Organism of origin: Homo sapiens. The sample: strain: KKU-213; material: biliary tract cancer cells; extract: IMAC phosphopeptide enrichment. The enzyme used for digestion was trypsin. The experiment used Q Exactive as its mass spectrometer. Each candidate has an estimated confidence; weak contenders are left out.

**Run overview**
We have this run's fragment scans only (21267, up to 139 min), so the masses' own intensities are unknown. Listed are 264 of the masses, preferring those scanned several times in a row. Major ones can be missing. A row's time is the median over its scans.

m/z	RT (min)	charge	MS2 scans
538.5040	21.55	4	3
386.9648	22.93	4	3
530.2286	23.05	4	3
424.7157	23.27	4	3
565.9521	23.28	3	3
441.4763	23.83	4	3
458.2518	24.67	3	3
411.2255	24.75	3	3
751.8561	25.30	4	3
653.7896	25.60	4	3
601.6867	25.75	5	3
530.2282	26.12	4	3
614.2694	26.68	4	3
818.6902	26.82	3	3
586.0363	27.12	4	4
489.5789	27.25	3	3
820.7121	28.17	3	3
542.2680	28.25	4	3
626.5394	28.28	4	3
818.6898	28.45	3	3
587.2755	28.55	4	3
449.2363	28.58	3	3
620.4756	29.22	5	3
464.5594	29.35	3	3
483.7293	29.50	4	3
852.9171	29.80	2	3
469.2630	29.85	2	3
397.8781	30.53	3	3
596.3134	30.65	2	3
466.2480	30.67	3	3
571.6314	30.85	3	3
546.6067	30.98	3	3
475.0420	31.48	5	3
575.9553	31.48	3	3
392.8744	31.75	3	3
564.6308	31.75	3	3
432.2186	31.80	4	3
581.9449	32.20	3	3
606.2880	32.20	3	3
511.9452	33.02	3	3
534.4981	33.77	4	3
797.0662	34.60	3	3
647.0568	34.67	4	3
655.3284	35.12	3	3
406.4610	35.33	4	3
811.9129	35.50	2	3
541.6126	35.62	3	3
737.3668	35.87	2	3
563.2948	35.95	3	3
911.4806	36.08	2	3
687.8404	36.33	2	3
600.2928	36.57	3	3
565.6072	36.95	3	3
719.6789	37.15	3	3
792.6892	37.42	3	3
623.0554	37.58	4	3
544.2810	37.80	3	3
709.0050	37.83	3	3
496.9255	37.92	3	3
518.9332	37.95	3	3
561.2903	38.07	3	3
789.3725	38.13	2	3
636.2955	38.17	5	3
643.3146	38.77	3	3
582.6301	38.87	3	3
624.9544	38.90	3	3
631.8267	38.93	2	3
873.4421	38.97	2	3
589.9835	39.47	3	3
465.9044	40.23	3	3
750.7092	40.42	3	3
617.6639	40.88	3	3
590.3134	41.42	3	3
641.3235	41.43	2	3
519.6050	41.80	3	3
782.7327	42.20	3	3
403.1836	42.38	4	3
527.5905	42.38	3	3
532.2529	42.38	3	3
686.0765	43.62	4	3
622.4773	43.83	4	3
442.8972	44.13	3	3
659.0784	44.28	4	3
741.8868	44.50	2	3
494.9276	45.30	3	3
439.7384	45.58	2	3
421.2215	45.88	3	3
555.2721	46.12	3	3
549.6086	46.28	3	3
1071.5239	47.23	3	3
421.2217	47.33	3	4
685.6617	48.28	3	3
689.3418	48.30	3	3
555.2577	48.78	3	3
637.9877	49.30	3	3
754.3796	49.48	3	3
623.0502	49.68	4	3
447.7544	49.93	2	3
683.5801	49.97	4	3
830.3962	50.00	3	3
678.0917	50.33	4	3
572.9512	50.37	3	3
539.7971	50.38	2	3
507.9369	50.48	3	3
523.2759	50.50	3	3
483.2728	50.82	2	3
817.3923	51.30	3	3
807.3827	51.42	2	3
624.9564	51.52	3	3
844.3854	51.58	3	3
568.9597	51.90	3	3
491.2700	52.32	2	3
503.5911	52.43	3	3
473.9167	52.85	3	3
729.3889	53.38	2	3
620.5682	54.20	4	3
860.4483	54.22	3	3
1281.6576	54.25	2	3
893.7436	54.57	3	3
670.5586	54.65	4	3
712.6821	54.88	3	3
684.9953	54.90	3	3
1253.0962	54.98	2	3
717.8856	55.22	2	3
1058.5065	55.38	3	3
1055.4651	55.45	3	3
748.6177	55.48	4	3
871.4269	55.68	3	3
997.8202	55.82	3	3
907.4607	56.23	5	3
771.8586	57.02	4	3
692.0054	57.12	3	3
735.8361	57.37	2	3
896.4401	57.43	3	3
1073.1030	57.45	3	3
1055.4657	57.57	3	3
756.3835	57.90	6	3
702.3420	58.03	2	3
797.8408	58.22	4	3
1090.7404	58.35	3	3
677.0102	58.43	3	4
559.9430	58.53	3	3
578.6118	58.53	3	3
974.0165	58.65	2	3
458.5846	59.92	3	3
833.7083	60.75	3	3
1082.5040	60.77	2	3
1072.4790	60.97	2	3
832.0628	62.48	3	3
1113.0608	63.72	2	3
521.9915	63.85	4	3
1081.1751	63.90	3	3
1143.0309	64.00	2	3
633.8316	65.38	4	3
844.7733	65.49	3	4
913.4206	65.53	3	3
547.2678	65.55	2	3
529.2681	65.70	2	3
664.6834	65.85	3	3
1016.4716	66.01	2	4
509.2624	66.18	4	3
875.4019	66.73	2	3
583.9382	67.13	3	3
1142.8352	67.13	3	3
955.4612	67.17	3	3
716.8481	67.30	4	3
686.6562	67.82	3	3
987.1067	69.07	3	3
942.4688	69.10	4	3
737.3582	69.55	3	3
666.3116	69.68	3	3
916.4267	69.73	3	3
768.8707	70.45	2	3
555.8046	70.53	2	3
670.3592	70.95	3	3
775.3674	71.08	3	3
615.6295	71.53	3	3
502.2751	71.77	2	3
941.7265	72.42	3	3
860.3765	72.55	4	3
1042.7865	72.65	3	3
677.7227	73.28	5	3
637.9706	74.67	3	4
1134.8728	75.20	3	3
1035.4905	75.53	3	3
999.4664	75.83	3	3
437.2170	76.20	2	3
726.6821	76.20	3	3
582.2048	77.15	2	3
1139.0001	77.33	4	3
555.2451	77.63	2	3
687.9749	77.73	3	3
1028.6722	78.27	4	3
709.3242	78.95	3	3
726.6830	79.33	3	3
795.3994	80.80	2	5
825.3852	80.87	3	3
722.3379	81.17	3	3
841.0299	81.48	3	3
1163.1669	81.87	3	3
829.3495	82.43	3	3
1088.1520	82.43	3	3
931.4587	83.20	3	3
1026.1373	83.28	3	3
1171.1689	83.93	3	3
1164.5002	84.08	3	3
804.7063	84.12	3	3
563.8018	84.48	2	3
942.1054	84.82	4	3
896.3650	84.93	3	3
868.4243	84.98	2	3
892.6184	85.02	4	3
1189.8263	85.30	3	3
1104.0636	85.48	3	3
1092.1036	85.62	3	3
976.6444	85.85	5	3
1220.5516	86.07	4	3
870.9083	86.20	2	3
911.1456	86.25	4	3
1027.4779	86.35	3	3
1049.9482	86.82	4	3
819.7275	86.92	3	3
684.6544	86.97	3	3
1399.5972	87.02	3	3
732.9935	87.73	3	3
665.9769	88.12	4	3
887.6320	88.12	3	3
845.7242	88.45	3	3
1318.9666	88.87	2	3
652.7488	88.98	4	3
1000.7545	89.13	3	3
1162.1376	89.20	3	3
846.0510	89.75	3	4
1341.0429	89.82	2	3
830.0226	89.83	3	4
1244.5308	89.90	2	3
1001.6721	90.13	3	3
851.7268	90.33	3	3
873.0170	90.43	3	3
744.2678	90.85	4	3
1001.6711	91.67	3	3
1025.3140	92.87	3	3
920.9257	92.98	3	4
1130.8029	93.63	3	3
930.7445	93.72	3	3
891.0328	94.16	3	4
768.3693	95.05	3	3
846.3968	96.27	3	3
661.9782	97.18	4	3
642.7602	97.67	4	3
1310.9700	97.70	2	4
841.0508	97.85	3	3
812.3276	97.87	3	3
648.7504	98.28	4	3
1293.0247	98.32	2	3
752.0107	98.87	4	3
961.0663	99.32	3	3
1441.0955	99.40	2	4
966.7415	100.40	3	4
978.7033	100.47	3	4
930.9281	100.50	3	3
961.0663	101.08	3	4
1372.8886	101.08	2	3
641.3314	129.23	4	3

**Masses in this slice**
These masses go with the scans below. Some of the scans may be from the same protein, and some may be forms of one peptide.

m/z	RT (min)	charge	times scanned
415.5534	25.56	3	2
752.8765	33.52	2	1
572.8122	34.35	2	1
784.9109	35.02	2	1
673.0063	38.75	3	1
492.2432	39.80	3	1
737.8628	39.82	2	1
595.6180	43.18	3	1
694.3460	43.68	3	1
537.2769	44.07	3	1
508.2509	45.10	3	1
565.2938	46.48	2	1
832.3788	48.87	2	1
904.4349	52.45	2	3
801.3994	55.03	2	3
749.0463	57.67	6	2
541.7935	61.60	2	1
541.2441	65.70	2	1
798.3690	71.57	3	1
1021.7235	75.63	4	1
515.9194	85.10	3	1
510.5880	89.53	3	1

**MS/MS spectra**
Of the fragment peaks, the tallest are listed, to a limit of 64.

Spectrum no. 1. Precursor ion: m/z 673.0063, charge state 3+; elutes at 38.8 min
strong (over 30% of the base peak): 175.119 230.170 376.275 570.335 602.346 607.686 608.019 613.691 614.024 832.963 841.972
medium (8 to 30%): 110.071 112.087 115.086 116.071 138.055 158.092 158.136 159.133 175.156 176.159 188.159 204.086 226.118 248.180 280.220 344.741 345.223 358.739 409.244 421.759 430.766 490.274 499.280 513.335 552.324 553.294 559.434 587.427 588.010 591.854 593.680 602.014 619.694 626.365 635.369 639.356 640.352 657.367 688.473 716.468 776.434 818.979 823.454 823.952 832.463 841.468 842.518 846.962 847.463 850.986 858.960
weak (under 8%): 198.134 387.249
Marked peaks:
175.12 y1 +R
345.22 y3 +GL
570.34 y5 +PQ
587.43 b1 +[TMT6plex]-K[TMT6plex]
716.47 b2 +E
358.74 b2^2
387.25 b3^2 +G
158.09 y1-17
639.36 y6-98
490.27 y9-98^2
842.52 b4-98
421.76 b4-98^2
591.85 b7-98^2
559.43 a1
688.47 a2
640.35 precursor-98^3
112.09 R-17 immonium
230.17 whole tag
Candidates:
- [TMT6plex]-K[TMT6plex]EGS[Phospho]PSRS[Phospho]PQGLR (0.90)
From: Ankyrin repeat domain-containing protein SOWAHB (SOWAHB, A6NEL2)

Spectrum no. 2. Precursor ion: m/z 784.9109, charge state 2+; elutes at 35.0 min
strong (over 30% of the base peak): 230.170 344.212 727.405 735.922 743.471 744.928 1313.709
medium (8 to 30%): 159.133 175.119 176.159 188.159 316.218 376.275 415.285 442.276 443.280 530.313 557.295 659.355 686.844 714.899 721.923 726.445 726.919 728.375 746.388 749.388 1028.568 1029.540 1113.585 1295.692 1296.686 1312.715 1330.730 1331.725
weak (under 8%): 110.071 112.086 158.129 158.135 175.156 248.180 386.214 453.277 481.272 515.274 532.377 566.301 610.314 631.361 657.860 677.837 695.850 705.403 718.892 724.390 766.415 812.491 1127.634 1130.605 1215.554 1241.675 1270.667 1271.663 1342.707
Marked peaks:
376.28 y1 +K[TMT6plex]
532.38 y2 +R
743.47 y4 +PN
344.21 b1 +[TMT6plex]-N
443.28 b2 +V
530.31 b3 +S
659.36 b4 +E
726.45 y4-17
812.49 y5-98
1028.57 y7-98
1127.63 y8-98
728.38 b5-98
316.22 a1
415.29 a2
631.36 a4
735.92 precursor-98^2
112.09 R-17 immonium
230.17 whole tag
Candidates:
- [TMT6plex]-NVSES[Phospho]PNRK[TMT6plex] (0.99)
From: Peptidyl-prolyl cis-trans isomerase G (PPIG, Q13427)

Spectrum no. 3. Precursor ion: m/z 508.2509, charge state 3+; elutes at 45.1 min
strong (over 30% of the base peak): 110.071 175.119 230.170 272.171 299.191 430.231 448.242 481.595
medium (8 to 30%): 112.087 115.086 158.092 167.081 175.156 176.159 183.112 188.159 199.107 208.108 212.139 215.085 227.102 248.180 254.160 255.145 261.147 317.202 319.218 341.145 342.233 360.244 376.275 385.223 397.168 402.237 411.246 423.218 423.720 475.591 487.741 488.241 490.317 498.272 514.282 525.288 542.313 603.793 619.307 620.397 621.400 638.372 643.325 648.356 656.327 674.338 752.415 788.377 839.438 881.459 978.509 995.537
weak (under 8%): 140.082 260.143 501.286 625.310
Marked peaks:
175.12 y1 +R
272.17 y2 +P
542.31 y4 +NR
385.22 y6^2 +NL
995.54 y8 +PE
498.27 y8^2
397.17 b1 +[TMT6plex]-S[Phospho]
158.09 y1-17
254.16 y2-18
255.15 y2-17
411.25 y3-17
525.29 y4-17
638.37 y5-17
752.42 y6-17
881.46 y7-17
978.51 y8-17
430.23 b2-98
656.33 b4-98
475.59 precursor-98^3
341.15 internal PEN
112.09 R-17 immonium
230.17 whole tag
Candidates:
- [TMT6plex]-S[Phospho]MPENLNRPR (0.99)
From: M-phase inducer phosphatase 3 (CDC25C, P30307)

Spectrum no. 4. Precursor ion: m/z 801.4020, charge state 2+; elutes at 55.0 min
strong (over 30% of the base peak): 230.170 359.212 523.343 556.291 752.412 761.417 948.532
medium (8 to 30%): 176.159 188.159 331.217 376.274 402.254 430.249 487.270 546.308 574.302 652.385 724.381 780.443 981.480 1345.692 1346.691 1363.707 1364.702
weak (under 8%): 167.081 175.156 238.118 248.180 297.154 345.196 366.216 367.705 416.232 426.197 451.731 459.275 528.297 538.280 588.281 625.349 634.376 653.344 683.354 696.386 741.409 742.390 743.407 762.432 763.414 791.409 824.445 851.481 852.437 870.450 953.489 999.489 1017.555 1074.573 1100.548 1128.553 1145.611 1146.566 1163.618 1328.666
Marked peaks:
376.27 y1 +K[TMT6plex]
523.34 y2 +F
652.39 y3 +E
780.44 y4 +Q
851.48 y5 +A
948.53 y6 +P
359.21 b1 +[TMT6plex]-E
430.25 b2 +A
487.27 b3 +G
634.38 y3-18
762.43 y4-18
763.41 y4-17
1017.56 y7-98
1074.57 y8-98
1145.61 y9-98
556.29 b4-98
653.34 b5-98
724.38 b6-98
852.44 b7-98
981.48 b8-98
1128.55 b9-98
331.22 a1
402.25 a2
459.28 a3
752.41 precursor-98^2
297.15 internal PAQ
426.20 internal PAQE
230.17 whole tag
Candidates:
- [TMT6plex]-EAGS[Phospho]PAQEFK[TMT6plex] (0.99)
From: Protein PRRC2B (PRRC2B, Q5JSZ5)

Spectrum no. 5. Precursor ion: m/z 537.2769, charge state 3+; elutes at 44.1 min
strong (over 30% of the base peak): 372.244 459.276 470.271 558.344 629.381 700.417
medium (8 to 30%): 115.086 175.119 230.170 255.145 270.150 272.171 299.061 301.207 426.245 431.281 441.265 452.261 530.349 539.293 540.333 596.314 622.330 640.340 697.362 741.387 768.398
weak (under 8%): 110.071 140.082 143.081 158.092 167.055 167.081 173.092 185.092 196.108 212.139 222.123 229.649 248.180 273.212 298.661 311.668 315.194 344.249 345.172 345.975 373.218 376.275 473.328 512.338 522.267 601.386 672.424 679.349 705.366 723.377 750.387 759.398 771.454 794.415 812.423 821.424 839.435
Marked peaks:
175.12 y1 +R
272.17 y2 +P
373.22 y3 +T
470.27 y4 +P
301.21 b1 +[TMT6plex]-A
372.24 b2 +A
459.28 b3 +S
558.34 b4 +V
629.38 b5 +A
700.42 b6 +A
771.45 b7 +A
158.09 y1-17
255.15 y2-17
452.26 y4-18
539.29 y5-98
270.15 y5-98^2
640.34 y6-98
741.39 y7-98
812.42 y8-98
441.27 b3-18
540.33 b4-18
273.21 a1
344.25 a2
431.28 a3
530.35 a4
601.39 a5
672.42 a6
115.09 internal AA-28
143.08 internal AA
173.09 internal AT
230.17 whole tag
Candidates:
- [TMT6plex]-AASVAAATTS[Phospho]PTPR (0.98)
From: Zinc finger protein 652 (ZNF652, Q9Y2D9)

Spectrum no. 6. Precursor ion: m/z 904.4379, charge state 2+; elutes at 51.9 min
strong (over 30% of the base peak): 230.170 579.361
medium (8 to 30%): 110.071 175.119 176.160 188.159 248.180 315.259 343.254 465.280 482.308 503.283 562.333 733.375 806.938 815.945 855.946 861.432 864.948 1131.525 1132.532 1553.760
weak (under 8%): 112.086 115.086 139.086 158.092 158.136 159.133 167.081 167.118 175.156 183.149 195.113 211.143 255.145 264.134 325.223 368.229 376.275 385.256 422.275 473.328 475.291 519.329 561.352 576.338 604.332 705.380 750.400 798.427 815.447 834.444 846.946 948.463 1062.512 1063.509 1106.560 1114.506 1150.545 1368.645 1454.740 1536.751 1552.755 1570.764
Marked peaks:
175.12 y1 +R
385.26 y3 +PI
482.31 y4 +P
579.36 y5 +P
343.25 b1 +[TMT6plex]-I
503.28 b2 +C[Carbamidomethyl]
604.33 b3 +T
733.38 b4 +E
861.43 b5 +Q
948.46 b6 +S
1062.51 b7 +N
158.09 y1-17
368.23 y3-17
465.28 y4-17
562.33 y5-17
1106.56 y10-98
1131.53 b8-98
315.26 a1
475.29 a2
576.34 a3
705.38 a4
167.12 internal PP-28
183.15 internal PI-28
195.11 internal PP
211.14 internal PI
112.09 R-17 immonium
230.17 whole tag
1063.51 b7 iso1
1132.53 b8-98 iso1
Candidates:
- [TMT6plex]-IC[Carbamidomethyl]TEQSNS[Phospho]PPPIR (0.99)
From: Tyrosine-protein phosphatase non-receptor type 14 (PTPN14, Q15678)

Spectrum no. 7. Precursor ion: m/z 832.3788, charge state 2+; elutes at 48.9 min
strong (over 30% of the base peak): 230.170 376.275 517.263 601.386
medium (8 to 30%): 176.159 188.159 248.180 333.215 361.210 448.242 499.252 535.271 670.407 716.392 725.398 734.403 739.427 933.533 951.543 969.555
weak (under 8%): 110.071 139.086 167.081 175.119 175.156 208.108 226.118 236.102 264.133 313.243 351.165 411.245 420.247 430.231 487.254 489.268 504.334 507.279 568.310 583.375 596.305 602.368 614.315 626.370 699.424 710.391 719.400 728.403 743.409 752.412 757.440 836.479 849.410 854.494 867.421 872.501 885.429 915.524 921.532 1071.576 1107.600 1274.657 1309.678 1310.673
Marked peaks:
376.28 y1 +K[TMT6plex]
504.33 y2 +Q
601.39 y3 +P
361.21 b1 +[TMT6plex]-M
448.24 b2 +S
583.38 y3-18
670.41 y4-98
757.44 y5-98
854.49 y6-98
951.54 y7-98
430.23 b2-18
517.26 b3-98
614.32 b4-98
333.22 a1
420.25 a2
230.17 whole tag
Candidates:
- [TMT6plex]-MSS[Phospho]PPSS[Phospho]PQK[TMT6plex] (0.95)
From: Fibronectin type-III domain-containing protein 3A (FNDC3A, Q9Y2H6)

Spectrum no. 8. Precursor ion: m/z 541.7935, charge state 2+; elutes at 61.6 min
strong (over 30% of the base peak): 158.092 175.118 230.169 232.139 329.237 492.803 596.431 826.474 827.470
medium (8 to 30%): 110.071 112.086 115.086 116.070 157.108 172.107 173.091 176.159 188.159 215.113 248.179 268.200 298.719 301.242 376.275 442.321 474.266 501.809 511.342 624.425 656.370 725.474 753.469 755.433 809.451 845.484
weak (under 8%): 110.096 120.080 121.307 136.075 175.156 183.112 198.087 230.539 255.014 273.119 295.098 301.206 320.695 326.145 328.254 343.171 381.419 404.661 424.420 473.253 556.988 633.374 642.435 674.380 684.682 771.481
Marked peaks:
175.12 y1 +R
232.14 y2 +G
474.27 y4 +EL
329.24 b1 +[TMT6plex]-V
442.32 b2 +L
157.11 y1-18
158.09 y1-17
215.11 y2-17
656.37 y6-98
511.34 b3-98
753.47 b5-98
301.24 a1
492.80 precursor-98^2
112.09 R-17 immonium
230.17 whole tag
Candidates:
- [TMT6plex]-VLS[Phospho]ELGR (0.90)
- [TMT6plex]-VLS[Phospho]LEGR (0.05)
The peaks leave doubt about the order of one residue pair.
From: Isoleucine--tRNA ligase, mitochondrial (IARS2, Q9NSE4)

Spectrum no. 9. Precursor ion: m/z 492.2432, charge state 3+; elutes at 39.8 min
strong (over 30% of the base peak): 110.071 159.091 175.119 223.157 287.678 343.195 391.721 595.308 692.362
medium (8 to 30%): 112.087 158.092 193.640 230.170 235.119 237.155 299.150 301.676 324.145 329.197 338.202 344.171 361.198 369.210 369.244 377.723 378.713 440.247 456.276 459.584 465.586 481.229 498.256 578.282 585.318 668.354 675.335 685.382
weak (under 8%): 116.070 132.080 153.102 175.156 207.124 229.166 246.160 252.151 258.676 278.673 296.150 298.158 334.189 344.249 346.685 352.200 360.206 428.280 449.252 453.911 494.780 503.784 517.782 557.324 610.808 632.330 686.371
Marked peaks:
175.12 y1 +R
361.20 y2 +W
498.26 y3 +H
595.31 y4 +P
298.16 y4^2
692.36 y5 +P
346.69 y5^2
193.64 b1^2 +[TMT6plex]-R
237.16 b2^2 +S
301.68 b3^2 +E
158.09 y1-17
344.17 y2-17
481.23 y3-17
578.28 y4-17
675.34 y5-17
456.28 b2-17
585.32 b3-17
685.38 b4-98
343.20 b4-98^2
391.72 b5-98^2
440.25 b6-98^2
459.58 precursor-98^3
207.12 internal PH-28
235.12 internal PH
296.15 internal HW-28
324.15 internal HW
110.07 H immonium
112.09 R-17 immonium
159.09 W immonium
230.17 whole tag
Candidates:
- [TMT6plex]-RSET[Phospho]PPHWR (0.99)
From: Peptidyl-prolyl cis-trans isomerase G (PPIG, Q13427)

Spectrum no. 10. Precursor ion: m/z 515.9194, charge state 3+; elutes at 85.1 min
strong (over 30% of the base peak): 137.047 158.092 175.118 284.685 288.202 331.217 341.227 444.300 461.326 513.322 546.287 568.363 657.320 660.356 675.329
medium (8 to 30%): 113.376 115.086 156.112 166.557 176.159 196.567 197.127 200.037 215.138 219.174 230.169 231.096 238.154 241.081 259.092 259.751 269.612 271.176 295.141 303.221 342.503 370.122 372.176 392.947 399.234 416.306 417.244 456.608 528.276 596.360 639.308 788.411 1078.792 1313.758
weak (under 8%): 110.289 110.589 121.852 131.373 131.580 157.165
Marked peaks:
175.12 y1 +R
288.20 y2 +I
417.24 y3 +E
546.29 y4 +E
675.33 y5 +E
788.41 y6 +I
331.22 b1 +[TMT6plex]-T
444.30 b2 +L
158.09 y1-17
271.18 y2-17
399.23 y3-18
528.28 y4-18
657.32 y5-18
513.32 b3-98
660.36 b4-98
303.22 a1
416.31 a2
231.10 internal EE-28
241.08 internal EE-18
259.09 internal EE
372.18 internal IEE
230.17 whole tag
Candidates:
- [TMT6plex]-TLS[Phospho]M[Oxidation]IEEEIR (0.99)
From: PALM2-AKAP2 fusion protein (PALM2AKAP2, Q9Y2D5)

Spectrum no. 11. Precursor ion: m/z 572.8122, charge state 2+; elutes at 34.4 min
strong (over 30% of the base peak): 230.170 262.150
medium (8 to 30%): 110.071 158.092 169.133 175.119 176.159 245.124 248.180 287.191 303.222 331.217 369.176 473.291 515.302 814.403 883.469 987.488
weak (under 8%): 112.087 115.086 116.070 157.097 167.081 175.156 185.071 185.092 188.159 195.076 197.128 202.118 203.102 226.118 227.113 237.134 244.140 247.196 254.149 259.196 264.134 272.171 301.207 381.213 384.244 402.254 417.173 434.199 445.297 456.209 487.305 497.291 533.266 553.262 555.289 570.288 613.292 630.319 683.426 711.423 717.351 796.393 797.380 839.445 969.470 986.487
Marked peaks:
175.12 y1 +R
262.15 y2 +S
434.20 y4 +GD
533.27 y5 +V
630.32 y6 +P
717.35 y7 +S
814.40 y8 +P
331.22 b1 +[TMT6plex]-T
515.30 b3 +PS
711.42 b5 +PV
883.47 b7 +GD
158.09 y1-17
244.14 y2-18
245.12 y2-17
417.17 y4-17
613.29 y6-17
796.39 y8-18
797.38 y8-17
497.29 b3-18
303.22 a1
487.31 a3
683.43 a5
157.10 internal VG
167.08 internal PS-18
169.13 internal PV-28
185.09 internal PS
197.13 internal PV
254.15 internal PVG
369.18 internal PVGD
381.21 internal PSPV
456.21 internal PVGDS
553.26 internal PSPVGD
112.09 R-17 immonium
230.17 whole tag
Candidates:
- [TMT6plex]-TPSPVGDSR (0.99)
From: Stromal interaction molecule 1 (STIM1, Q13586)

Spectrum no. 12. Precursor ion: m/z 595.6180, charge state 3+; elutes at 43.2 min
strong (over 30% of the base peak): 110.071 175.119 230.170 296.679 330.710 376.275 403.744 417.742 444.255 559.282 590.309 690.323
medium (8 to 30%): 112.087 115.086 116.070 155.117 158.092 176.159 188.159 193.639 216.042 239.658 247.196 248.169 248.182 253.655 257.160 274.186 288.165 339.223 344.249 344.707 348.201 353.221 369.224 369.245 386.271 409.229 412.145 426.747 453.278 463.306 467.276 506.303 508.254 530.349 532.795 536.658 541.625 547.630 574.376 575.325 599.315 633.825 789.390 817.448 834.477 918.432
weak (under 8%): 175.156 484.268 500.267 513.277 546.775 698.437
Marked peaks:
175.12 y1 +R
274.19 y2 +V
386.27 b1 +[TMT6plex]-R
193.64 b1^2
690.32 b3 +HS[Phospho]
158.09 y1-17
257.16 y2-17
506.30 b2-17
253.66 b2-17^2
296.68 b3-98^2
353.22 b4-98^2
834.48 b5-98
417.74 b5-98^2
467.28 b6-98^2
110.07 H immonium
112.09 R-17 immonium
230.17 whole tag
Candidates:
- [TMT6plex]-RHS[Phospho]LEVM[Oxidation]NSMVR selected as M+1 (0.35)
From: Tyrosine-protein phosphatase non-receptor type 14 (PTPN14, Q15678), if the peptide is right

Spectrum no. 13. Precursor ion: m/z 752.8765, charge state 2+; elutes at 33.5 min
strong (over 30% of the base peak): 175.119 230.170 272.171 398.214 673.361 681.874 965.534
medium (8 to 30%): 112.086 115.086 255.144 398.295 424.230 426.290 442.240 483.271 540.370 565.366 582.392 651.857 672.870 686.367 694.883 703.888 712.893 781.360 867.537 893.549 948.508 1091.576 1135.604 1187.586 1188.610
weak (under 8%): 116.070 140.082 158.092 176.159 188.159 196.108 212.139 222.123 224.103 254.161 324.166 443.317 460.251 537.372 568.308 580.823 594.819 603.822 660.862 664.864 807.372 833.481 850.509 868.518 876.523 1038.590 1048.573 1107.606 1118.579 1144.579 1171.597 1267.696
Marked peaks:
175.12 y1 +R
272.17 y2 +P
426.29 b2 +[TMT6plex]-PV
582.39 b3 +R
850.51 b7
965.53 b8 +D
483.27 b8^2
158.09 y1-17
254.16 y2-18
255.14 y2-17
442.24 y4-98
565.37 b3-17
833.48 b7-17
948.51 b8-17
1048.57 b9-18
1135.60 b10-98
568.31 b10-98^2
398.30 a2
703.89 precursor-98^2
112.09 R-17 immonium
230.17 whole tag
Candidates:
- [TMT6plex]-PVRPGGGDTS[Phospho]PR (0.98)
From: Protein PRRC2B (PRRC2B, Q5JSZ5)

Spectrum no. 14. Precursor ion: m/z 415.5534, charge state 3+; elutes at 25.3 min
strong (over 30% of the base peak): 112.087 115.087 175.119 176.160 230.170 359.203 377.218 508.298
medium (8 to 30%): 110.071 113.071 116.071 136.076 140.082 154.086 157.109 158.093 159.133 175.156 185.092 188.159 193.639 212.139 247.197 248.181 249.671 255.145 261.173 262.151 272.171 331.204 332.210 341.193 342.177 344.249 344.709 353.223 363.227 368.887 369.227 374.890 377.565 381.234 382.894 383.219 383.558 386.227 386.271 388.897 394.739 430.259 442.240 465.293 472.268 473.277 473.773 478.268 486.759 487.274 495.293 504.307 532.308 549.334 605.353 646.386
Marked peaks:
175.12 y1 +R
262.15 y2 +S
359.20 y3 +P
386.27 b1 +[TMT6plex]-R
193.64 b1^2
549.33 b2 +Y
353.22 b3^2 +R
157.11 y1-18
158.09 y1-17
341.19 y3-18
342.18 y3-17
442.24 y4-98
532.31 b2-17
344.71 b3-17^2
394.74 b4-98^2
382.89 precursor-98^3
112.09 R-17 immonium
136.08 Y immonium
230.17 whole tag
Candidates:
- [TMT6plex]-RYRT[Phospho]PSR (0.99)
From: Peptidyl-prolyl cis-trans isomerase G (PPIG, Q13427)

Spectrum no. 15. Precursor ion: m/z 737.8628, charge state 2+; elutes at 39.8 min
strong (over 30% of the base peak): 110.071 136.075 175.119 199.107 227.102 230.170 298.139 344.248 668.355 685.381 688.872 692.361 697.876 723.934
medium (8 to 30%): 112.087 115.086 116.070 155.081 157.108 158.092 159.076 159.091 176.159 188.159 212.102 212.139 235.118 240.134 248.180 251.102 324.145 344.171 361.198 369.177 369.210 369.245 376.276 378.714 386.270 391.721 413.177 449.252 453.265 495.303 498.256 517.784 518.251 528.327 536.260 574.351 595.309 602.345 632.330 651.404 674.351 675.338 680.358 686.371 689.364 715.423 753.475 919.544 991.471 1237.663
Same neutral mass as scan 9, at another charge and at about the same time. Shared peaks include that scan's y1, y2, y3, y4 and y5.
Marked peaks:
175.12 y1 +R
361.20 y2 +W
498.26 y3 +H
595.31 y4 +P
692.36 y5 +P
386.27 b1 +[TMT6plex]-R
602.35 b3 +SE
157.11 y1-18
158.09 y1-17
344.17 y2-17
675.34 y5-17
991.47 y8-98
685.38 b4-98
391.72 b5-98^2
574.35 a3
688.87 precursor-98^2
518.25 internal PPHW
110.07 H immonium
112.09 R-17 immonium
159.09 W immonium
230.17 whole tag
Candidates:
- [TMT6plex]-RSET[Phospho]PPHWR (0.99)
From: Peptidyl-prolyl cis-trans isomerase G (PPIG, Q13427)

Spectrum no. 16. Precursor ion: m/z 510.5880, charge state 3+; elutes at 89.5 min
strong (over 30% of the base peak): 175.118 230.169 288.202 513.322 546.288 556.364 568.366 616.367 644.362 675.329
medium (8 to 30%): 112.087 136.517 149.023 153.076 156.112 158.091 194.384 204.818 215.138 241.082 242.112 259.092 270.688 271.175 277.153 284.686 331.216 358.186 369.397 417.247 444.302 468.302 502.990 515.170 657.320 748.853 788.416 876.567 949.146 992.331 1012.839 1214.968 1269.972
Against scan 10, this peptide measures about 15.99 Da lighter. Recurring here: that scan's b1, b2, y1, y2, y3, y4, y5 and y6.
Marked peaks:
175.12 y1 +R
288.20 y2 +I
417.25 y3 +E
546.29 y4 +E
675.33 y5 +E
788.42 y6 +I
331.22 b1 +[TMT6plex]-T
444.30 b2 +L
158.09 y1-17
271.18 y2-17
657.32 y5-18
513.32 b3-98
644.36 b4-98
241.08 internal EE-18
259.09 internal EE
112.09 R-17 immonium
230.17 whole tag
Candidates:
- [TMT6plex]-TLS[Phospho]MIEEEIR (0.99)
From: PALM2-AKAP2 fusion protein (PALM2AKAP2, Q9Y2D5)

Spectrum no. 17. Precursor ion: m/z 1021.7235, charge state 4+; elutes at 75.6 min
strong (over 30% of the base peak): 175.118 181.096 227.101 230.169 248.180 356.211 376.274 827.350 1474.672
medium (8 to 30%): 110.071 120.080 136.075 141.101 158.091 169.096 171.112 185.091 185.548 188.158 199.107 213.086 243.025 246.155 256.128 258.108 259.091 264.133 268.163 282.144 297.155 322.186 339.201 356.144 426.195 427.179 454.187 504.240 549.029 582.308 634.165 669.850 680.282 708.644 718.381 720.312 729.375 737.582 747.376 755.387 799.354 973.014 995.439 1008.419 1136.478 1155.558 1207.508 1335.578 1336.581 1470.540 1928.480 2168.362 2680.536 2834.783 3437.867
Marked peaks:
175.12 y1 +R
246.16 y2 +A
504.24 y4 +EE
720.31 y6 +SE
1008.42 y9 +SNS
1136.48 y10 +Q
1207.51 y11 +A
1474.67 y14 +PAV
454.19 b2 +[TMT6plex]-GS[Phospho]
680.28 b4 +PE
827.35 b5 +F
995.44 b7 +PA
158.09 y1-17
356.21 b2-98
582.31 b4-98
729.38 b5-98
1335.58 b10-18
426.20 a2
799.35 a5
256.13 internal SPA
268.16 internal PAV
297.16 internal PAQ
339.20 internal PAVA
356.14 internal PEE
427.18 internal PEEA
120.08 F immonium
230.17 whole tag
1336.58 b10-18 iso1
Candidates:
- [TMT6plex]-GS[Phospho]PEFPAQETPTTFPEEAPTVSPAVAQSNSSEEEAR (0.90)
From: Protein PRRC2B (PRRC2B, Q5JSZ5)

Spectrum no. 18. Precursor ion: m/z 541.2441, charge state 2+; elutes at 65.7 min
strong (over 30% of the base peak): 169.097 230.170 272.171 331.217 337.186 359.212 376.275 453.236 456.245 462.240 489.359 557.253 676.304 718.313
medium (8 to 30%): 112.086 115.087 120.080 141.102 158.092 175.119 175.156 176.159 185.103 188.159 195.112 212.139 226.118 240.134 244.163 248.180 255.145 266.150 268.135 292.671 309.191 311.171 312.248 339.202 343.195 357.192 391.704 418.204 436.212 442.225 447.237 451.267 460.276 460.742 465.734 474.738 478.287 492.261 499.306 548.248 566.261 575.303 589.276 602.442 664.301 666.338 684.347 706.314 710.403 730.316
Marked peaks: -
Candidates: unknown

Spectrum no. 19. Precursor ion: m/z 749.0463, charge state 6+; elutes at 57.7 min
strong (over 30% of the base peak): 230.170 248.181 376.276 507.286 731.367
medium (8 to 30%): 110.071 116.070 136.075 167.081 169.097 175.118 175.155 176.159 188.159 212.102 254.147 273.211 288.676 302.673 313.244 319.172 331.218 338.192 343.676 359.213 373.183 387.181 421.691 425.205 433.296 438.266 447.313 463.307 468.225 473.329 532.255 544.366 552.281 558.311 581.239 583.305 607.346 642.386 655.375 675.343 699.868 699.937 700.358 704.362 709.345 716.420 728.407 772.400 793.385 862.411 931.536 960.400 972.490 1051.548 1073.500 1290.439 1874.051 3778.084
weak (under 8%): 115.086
Marked peaks: -
Candidates: no reliable match

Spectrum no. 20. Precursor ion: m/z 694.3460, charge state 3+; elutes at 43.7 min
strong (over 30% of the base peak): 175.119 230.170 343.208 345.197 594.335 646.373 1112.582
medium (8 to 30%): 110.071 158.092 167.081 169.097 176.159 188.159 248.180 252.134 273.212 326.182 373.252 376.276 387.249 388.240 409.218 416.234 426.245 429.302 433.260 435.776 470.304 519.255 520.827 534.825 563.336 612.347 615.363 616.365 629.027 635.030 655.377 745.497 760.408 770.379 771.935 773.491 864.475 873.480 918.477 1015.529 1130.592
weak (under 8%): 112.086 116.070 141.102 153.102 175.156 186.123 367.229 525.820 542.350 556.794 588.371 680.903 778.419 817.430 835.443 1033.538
Marked peaks:
175.12 y1 +R
343.21 y3 +PA
345.20 b1 +[TMT6plex]-D
416.23 b2 +A
773.49 b3 +K[TMT6plex]
387.25 b3^2
435.78 b4^2 +P
158.09 y1-17
326.18 y3-17
426.25 y4-98
594.34 y6-98
778.42 y8-98
835.44 y9-98
1130.59 b6-18
525.82 b6-98^2
646.37 b9-98^2
388.24 a2
745.50 a3
112.09 R-17 immonium
230.17 whole tag
Candidates:
- [TMT6plex]-DAK[TMT6plex]PPT[Phospho]GPSPAT[Phospho]PAR (0.70)
- [TMT6plex]-DAK[TMT6plex]PPTGPS[Phospho]PAT[Phospho]PAR (0.25)
Positional isomers that this scan does not fully resolve.
From: P2Y purinoceptor 2 (P2RY2, P41231)

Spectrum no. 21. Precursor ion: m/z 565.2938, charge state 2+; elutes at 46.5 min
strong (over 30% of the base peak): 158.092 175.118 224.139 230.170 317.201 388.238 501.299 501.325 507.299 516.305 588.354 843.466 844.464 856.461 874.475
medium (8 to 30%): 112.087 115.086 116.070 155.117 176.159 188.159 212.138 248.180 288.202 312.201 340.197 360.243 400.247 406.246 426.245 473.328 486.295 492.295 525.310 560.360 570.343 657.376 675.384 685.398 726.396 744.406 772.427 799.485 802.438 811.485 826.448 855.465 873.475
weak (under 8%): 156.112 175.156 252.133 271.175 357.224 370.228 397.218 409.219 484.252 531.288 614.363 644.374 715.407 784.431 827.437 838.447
Marked peaks:
175.12 y1 +R
288.20 y2 +L
317.20 b1 +[TMT6plex]-S
388.24 b2 +A
501.33 b3 +L
588.35 b4 +S
675.38 b5 +S
158.09 y1-17
271.18 y2-17
357.22 y3-98
531.29 y5-98
644.37 y6-98
715.41 y7-98
370.23 b2-18
570.34 b4-18
657.38 b5-18
744.41 b6-98
360.24 a2
473.33 a3
560.36 a4
516.31 precursor-98^2
112.09 R-17 immonium
230.17 whole tag
Candidates:
- [TMT6plex]-SALSSS[Phospho]LR (0.98)
From: IQ motif and SEC7 domain-containing protein 1 (IQSEC1, Q6DN90)

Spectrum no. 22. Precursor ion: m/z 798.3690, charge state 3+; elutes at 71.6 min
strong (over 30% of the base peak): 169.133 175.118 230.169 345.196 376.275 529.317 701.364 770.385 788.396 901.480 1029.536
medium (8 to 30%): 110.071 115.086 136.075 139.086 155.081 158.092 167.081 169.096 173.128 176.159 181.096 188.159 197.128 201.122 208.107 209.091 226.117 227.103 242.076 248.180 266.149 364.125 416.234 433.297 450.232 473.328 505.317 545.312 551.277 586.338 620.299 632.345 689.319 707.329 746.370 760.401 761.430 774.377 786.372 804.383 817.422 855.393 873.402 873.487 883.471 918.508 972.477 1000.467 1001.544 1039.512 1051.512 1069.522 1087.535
Marked peaks:
175.12 y1 +R
450.23 y4 +TSS
551.28 y5 +T
345.20 b1 +[TMT6plex]-D
416.23 b2 +A
529.32 b3 +L
586.34 b4 +G
701.36 b5 +D
788.40 b6 +S
901.48 b7 +L
1029.54 b8 +Q
158.09 y1-17
620.30 y6-98
707.33 y7-98
804.38 y8-98
855.39 y16-98^2
770.39 b6-18
883.47 b7-18
760.40 a6
873.49 a7
1001.54 a8
169.13 internal VP-28
173.13 internal SL-28
197.13 internal VP
201.12 internal SL
364.13 internal PVS[Phospho]
230.17 whole tag
Candidates:
- [TMT6plex]-DALGDSLQVPVS[Phospho]PSS[Phospho]TTSSR (0.75)
- [TMT6plex]-DALGDSLQVPVS[Phospho]PS[Phospho]STTSSR (0.20)
Positional isomers that this scan does not fully resolve.
From: PALM2-AKAP2 fusion protein (PALM2AKAP2, Q9Y2D5)

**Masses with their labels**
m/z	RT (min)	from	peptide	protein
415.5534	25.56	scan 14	[TMT6plex]-RYRT[Phospho]PSR	PPIG
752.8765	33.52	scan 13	[TMT6plex]-PVRPGGGDTS[Phospho]PR	PRRC2B
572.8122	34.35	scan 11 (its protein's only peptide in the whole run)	[TMT6plex]-TPSPVGDSR	STIM1 (rests on one peptide)
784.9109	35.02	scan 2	[TMT6plex]-NVSES[Phospho]PNRK[TMT6plex]	PPIG
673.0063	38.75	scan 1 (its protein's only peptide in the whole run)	[TMT6plex]-K[TMT6plex]EGS[Phospho]PSRS[Phospho]PQGLR	SOWAHB (rests on one peptide)
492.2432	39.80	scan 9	[TMT6plex]-RSET[Phospho]PPHWR	PPIG
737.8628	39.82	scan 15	[TMT6plex]-RSET[Phospho]PPHWR	PPIG
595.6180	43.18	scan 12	[TMT6plex]-RHS[Phospho]LEVM[Oxidation]NSMVR selected as M+1 (only a guess)	PTPN14, if the peptide is right
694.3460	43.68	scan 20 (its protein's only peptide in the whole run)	[TMT6plex]-DAK[TMT6plex]PPT[Phospho]GPSPAT[Phospho]PAR (site uncertain)	P2RY2 (rests on one peptide)
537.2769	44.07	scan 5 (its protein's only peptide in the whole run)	[TMT6plex]-AASVAAATTS[Phospho]PTPR	ZNF652 (rests on one peptide)
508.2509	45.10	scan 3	[TMT6plex]-S[Phospho]MPENLNRPR	CDC25C
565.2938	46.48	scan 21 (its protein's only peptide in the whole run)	[TMT6plex]-SALSSS[Phospho]LR	IQSEC1 (rests on one peptide)
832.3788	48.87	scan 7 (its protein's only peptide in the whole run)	[TMT6plex]-MSS[Phospho]PPSS[Phospho]PQK[TMT6plex]	FNDC3A (rests on one peptide)
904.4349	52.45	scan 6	[TMT6plex]-IC[Carbamidomethyl]TEQSNS[Phospho]PPPIR	PTPN14
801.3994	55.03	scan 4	[TMT6plex]-EAGS[Phospho]PAQEFK[TMT6plex]	PRRC2B
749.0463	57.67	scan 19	unknown	-
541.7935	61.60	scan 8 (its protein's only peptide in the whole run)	[TMT6plex]-VLS[Phospho]ELGR	IARS2 (rests on one peptide)
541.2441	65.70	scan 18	unknown	-
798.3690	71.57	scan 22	[TMT6plex]-DALGDSLQVPVS[Phospho]PSS[Phospho]TTSSR (site uncertain)	PALM2AKAP2
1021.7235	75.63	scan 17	[TMT6plex]-GS[Phospho]PEFPAQETPTTFPEEAPTVSPAVAQSNSSEEEAR	PRRC2B
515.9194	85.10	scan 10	[TMT6plex]-TLS[Phospho]M[Oxidation]IEEEIR	PALM2AKAP2
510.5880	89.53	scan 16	[TMT6plex]-TLS[Phospho]MIEEEIR	PALM2AKAP2

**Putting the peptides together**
- Scans 2, 9, 14 and 15: 3 peptides of Peptidyl-prolyl cis-trans isomerase G (PPIG, Q13427). These scans cover residues 340-346, 355-363 and 411-419 of its 754 residues.
- Scans 4, 13 and 17: 3 peptides of Protein PRRC2B (PRRC2B, Q5JSZ5). These scans cover residues 574-619 and 1444-1455 of its 2229 residues.
- Scans 10, 16 and 22: 2 peptides of PALM2-AKAP2 fusion protein (PALM2AKAP2, Q9Y2D5). These scans cover residues 372-391 and 949-958 of its 1103 residues.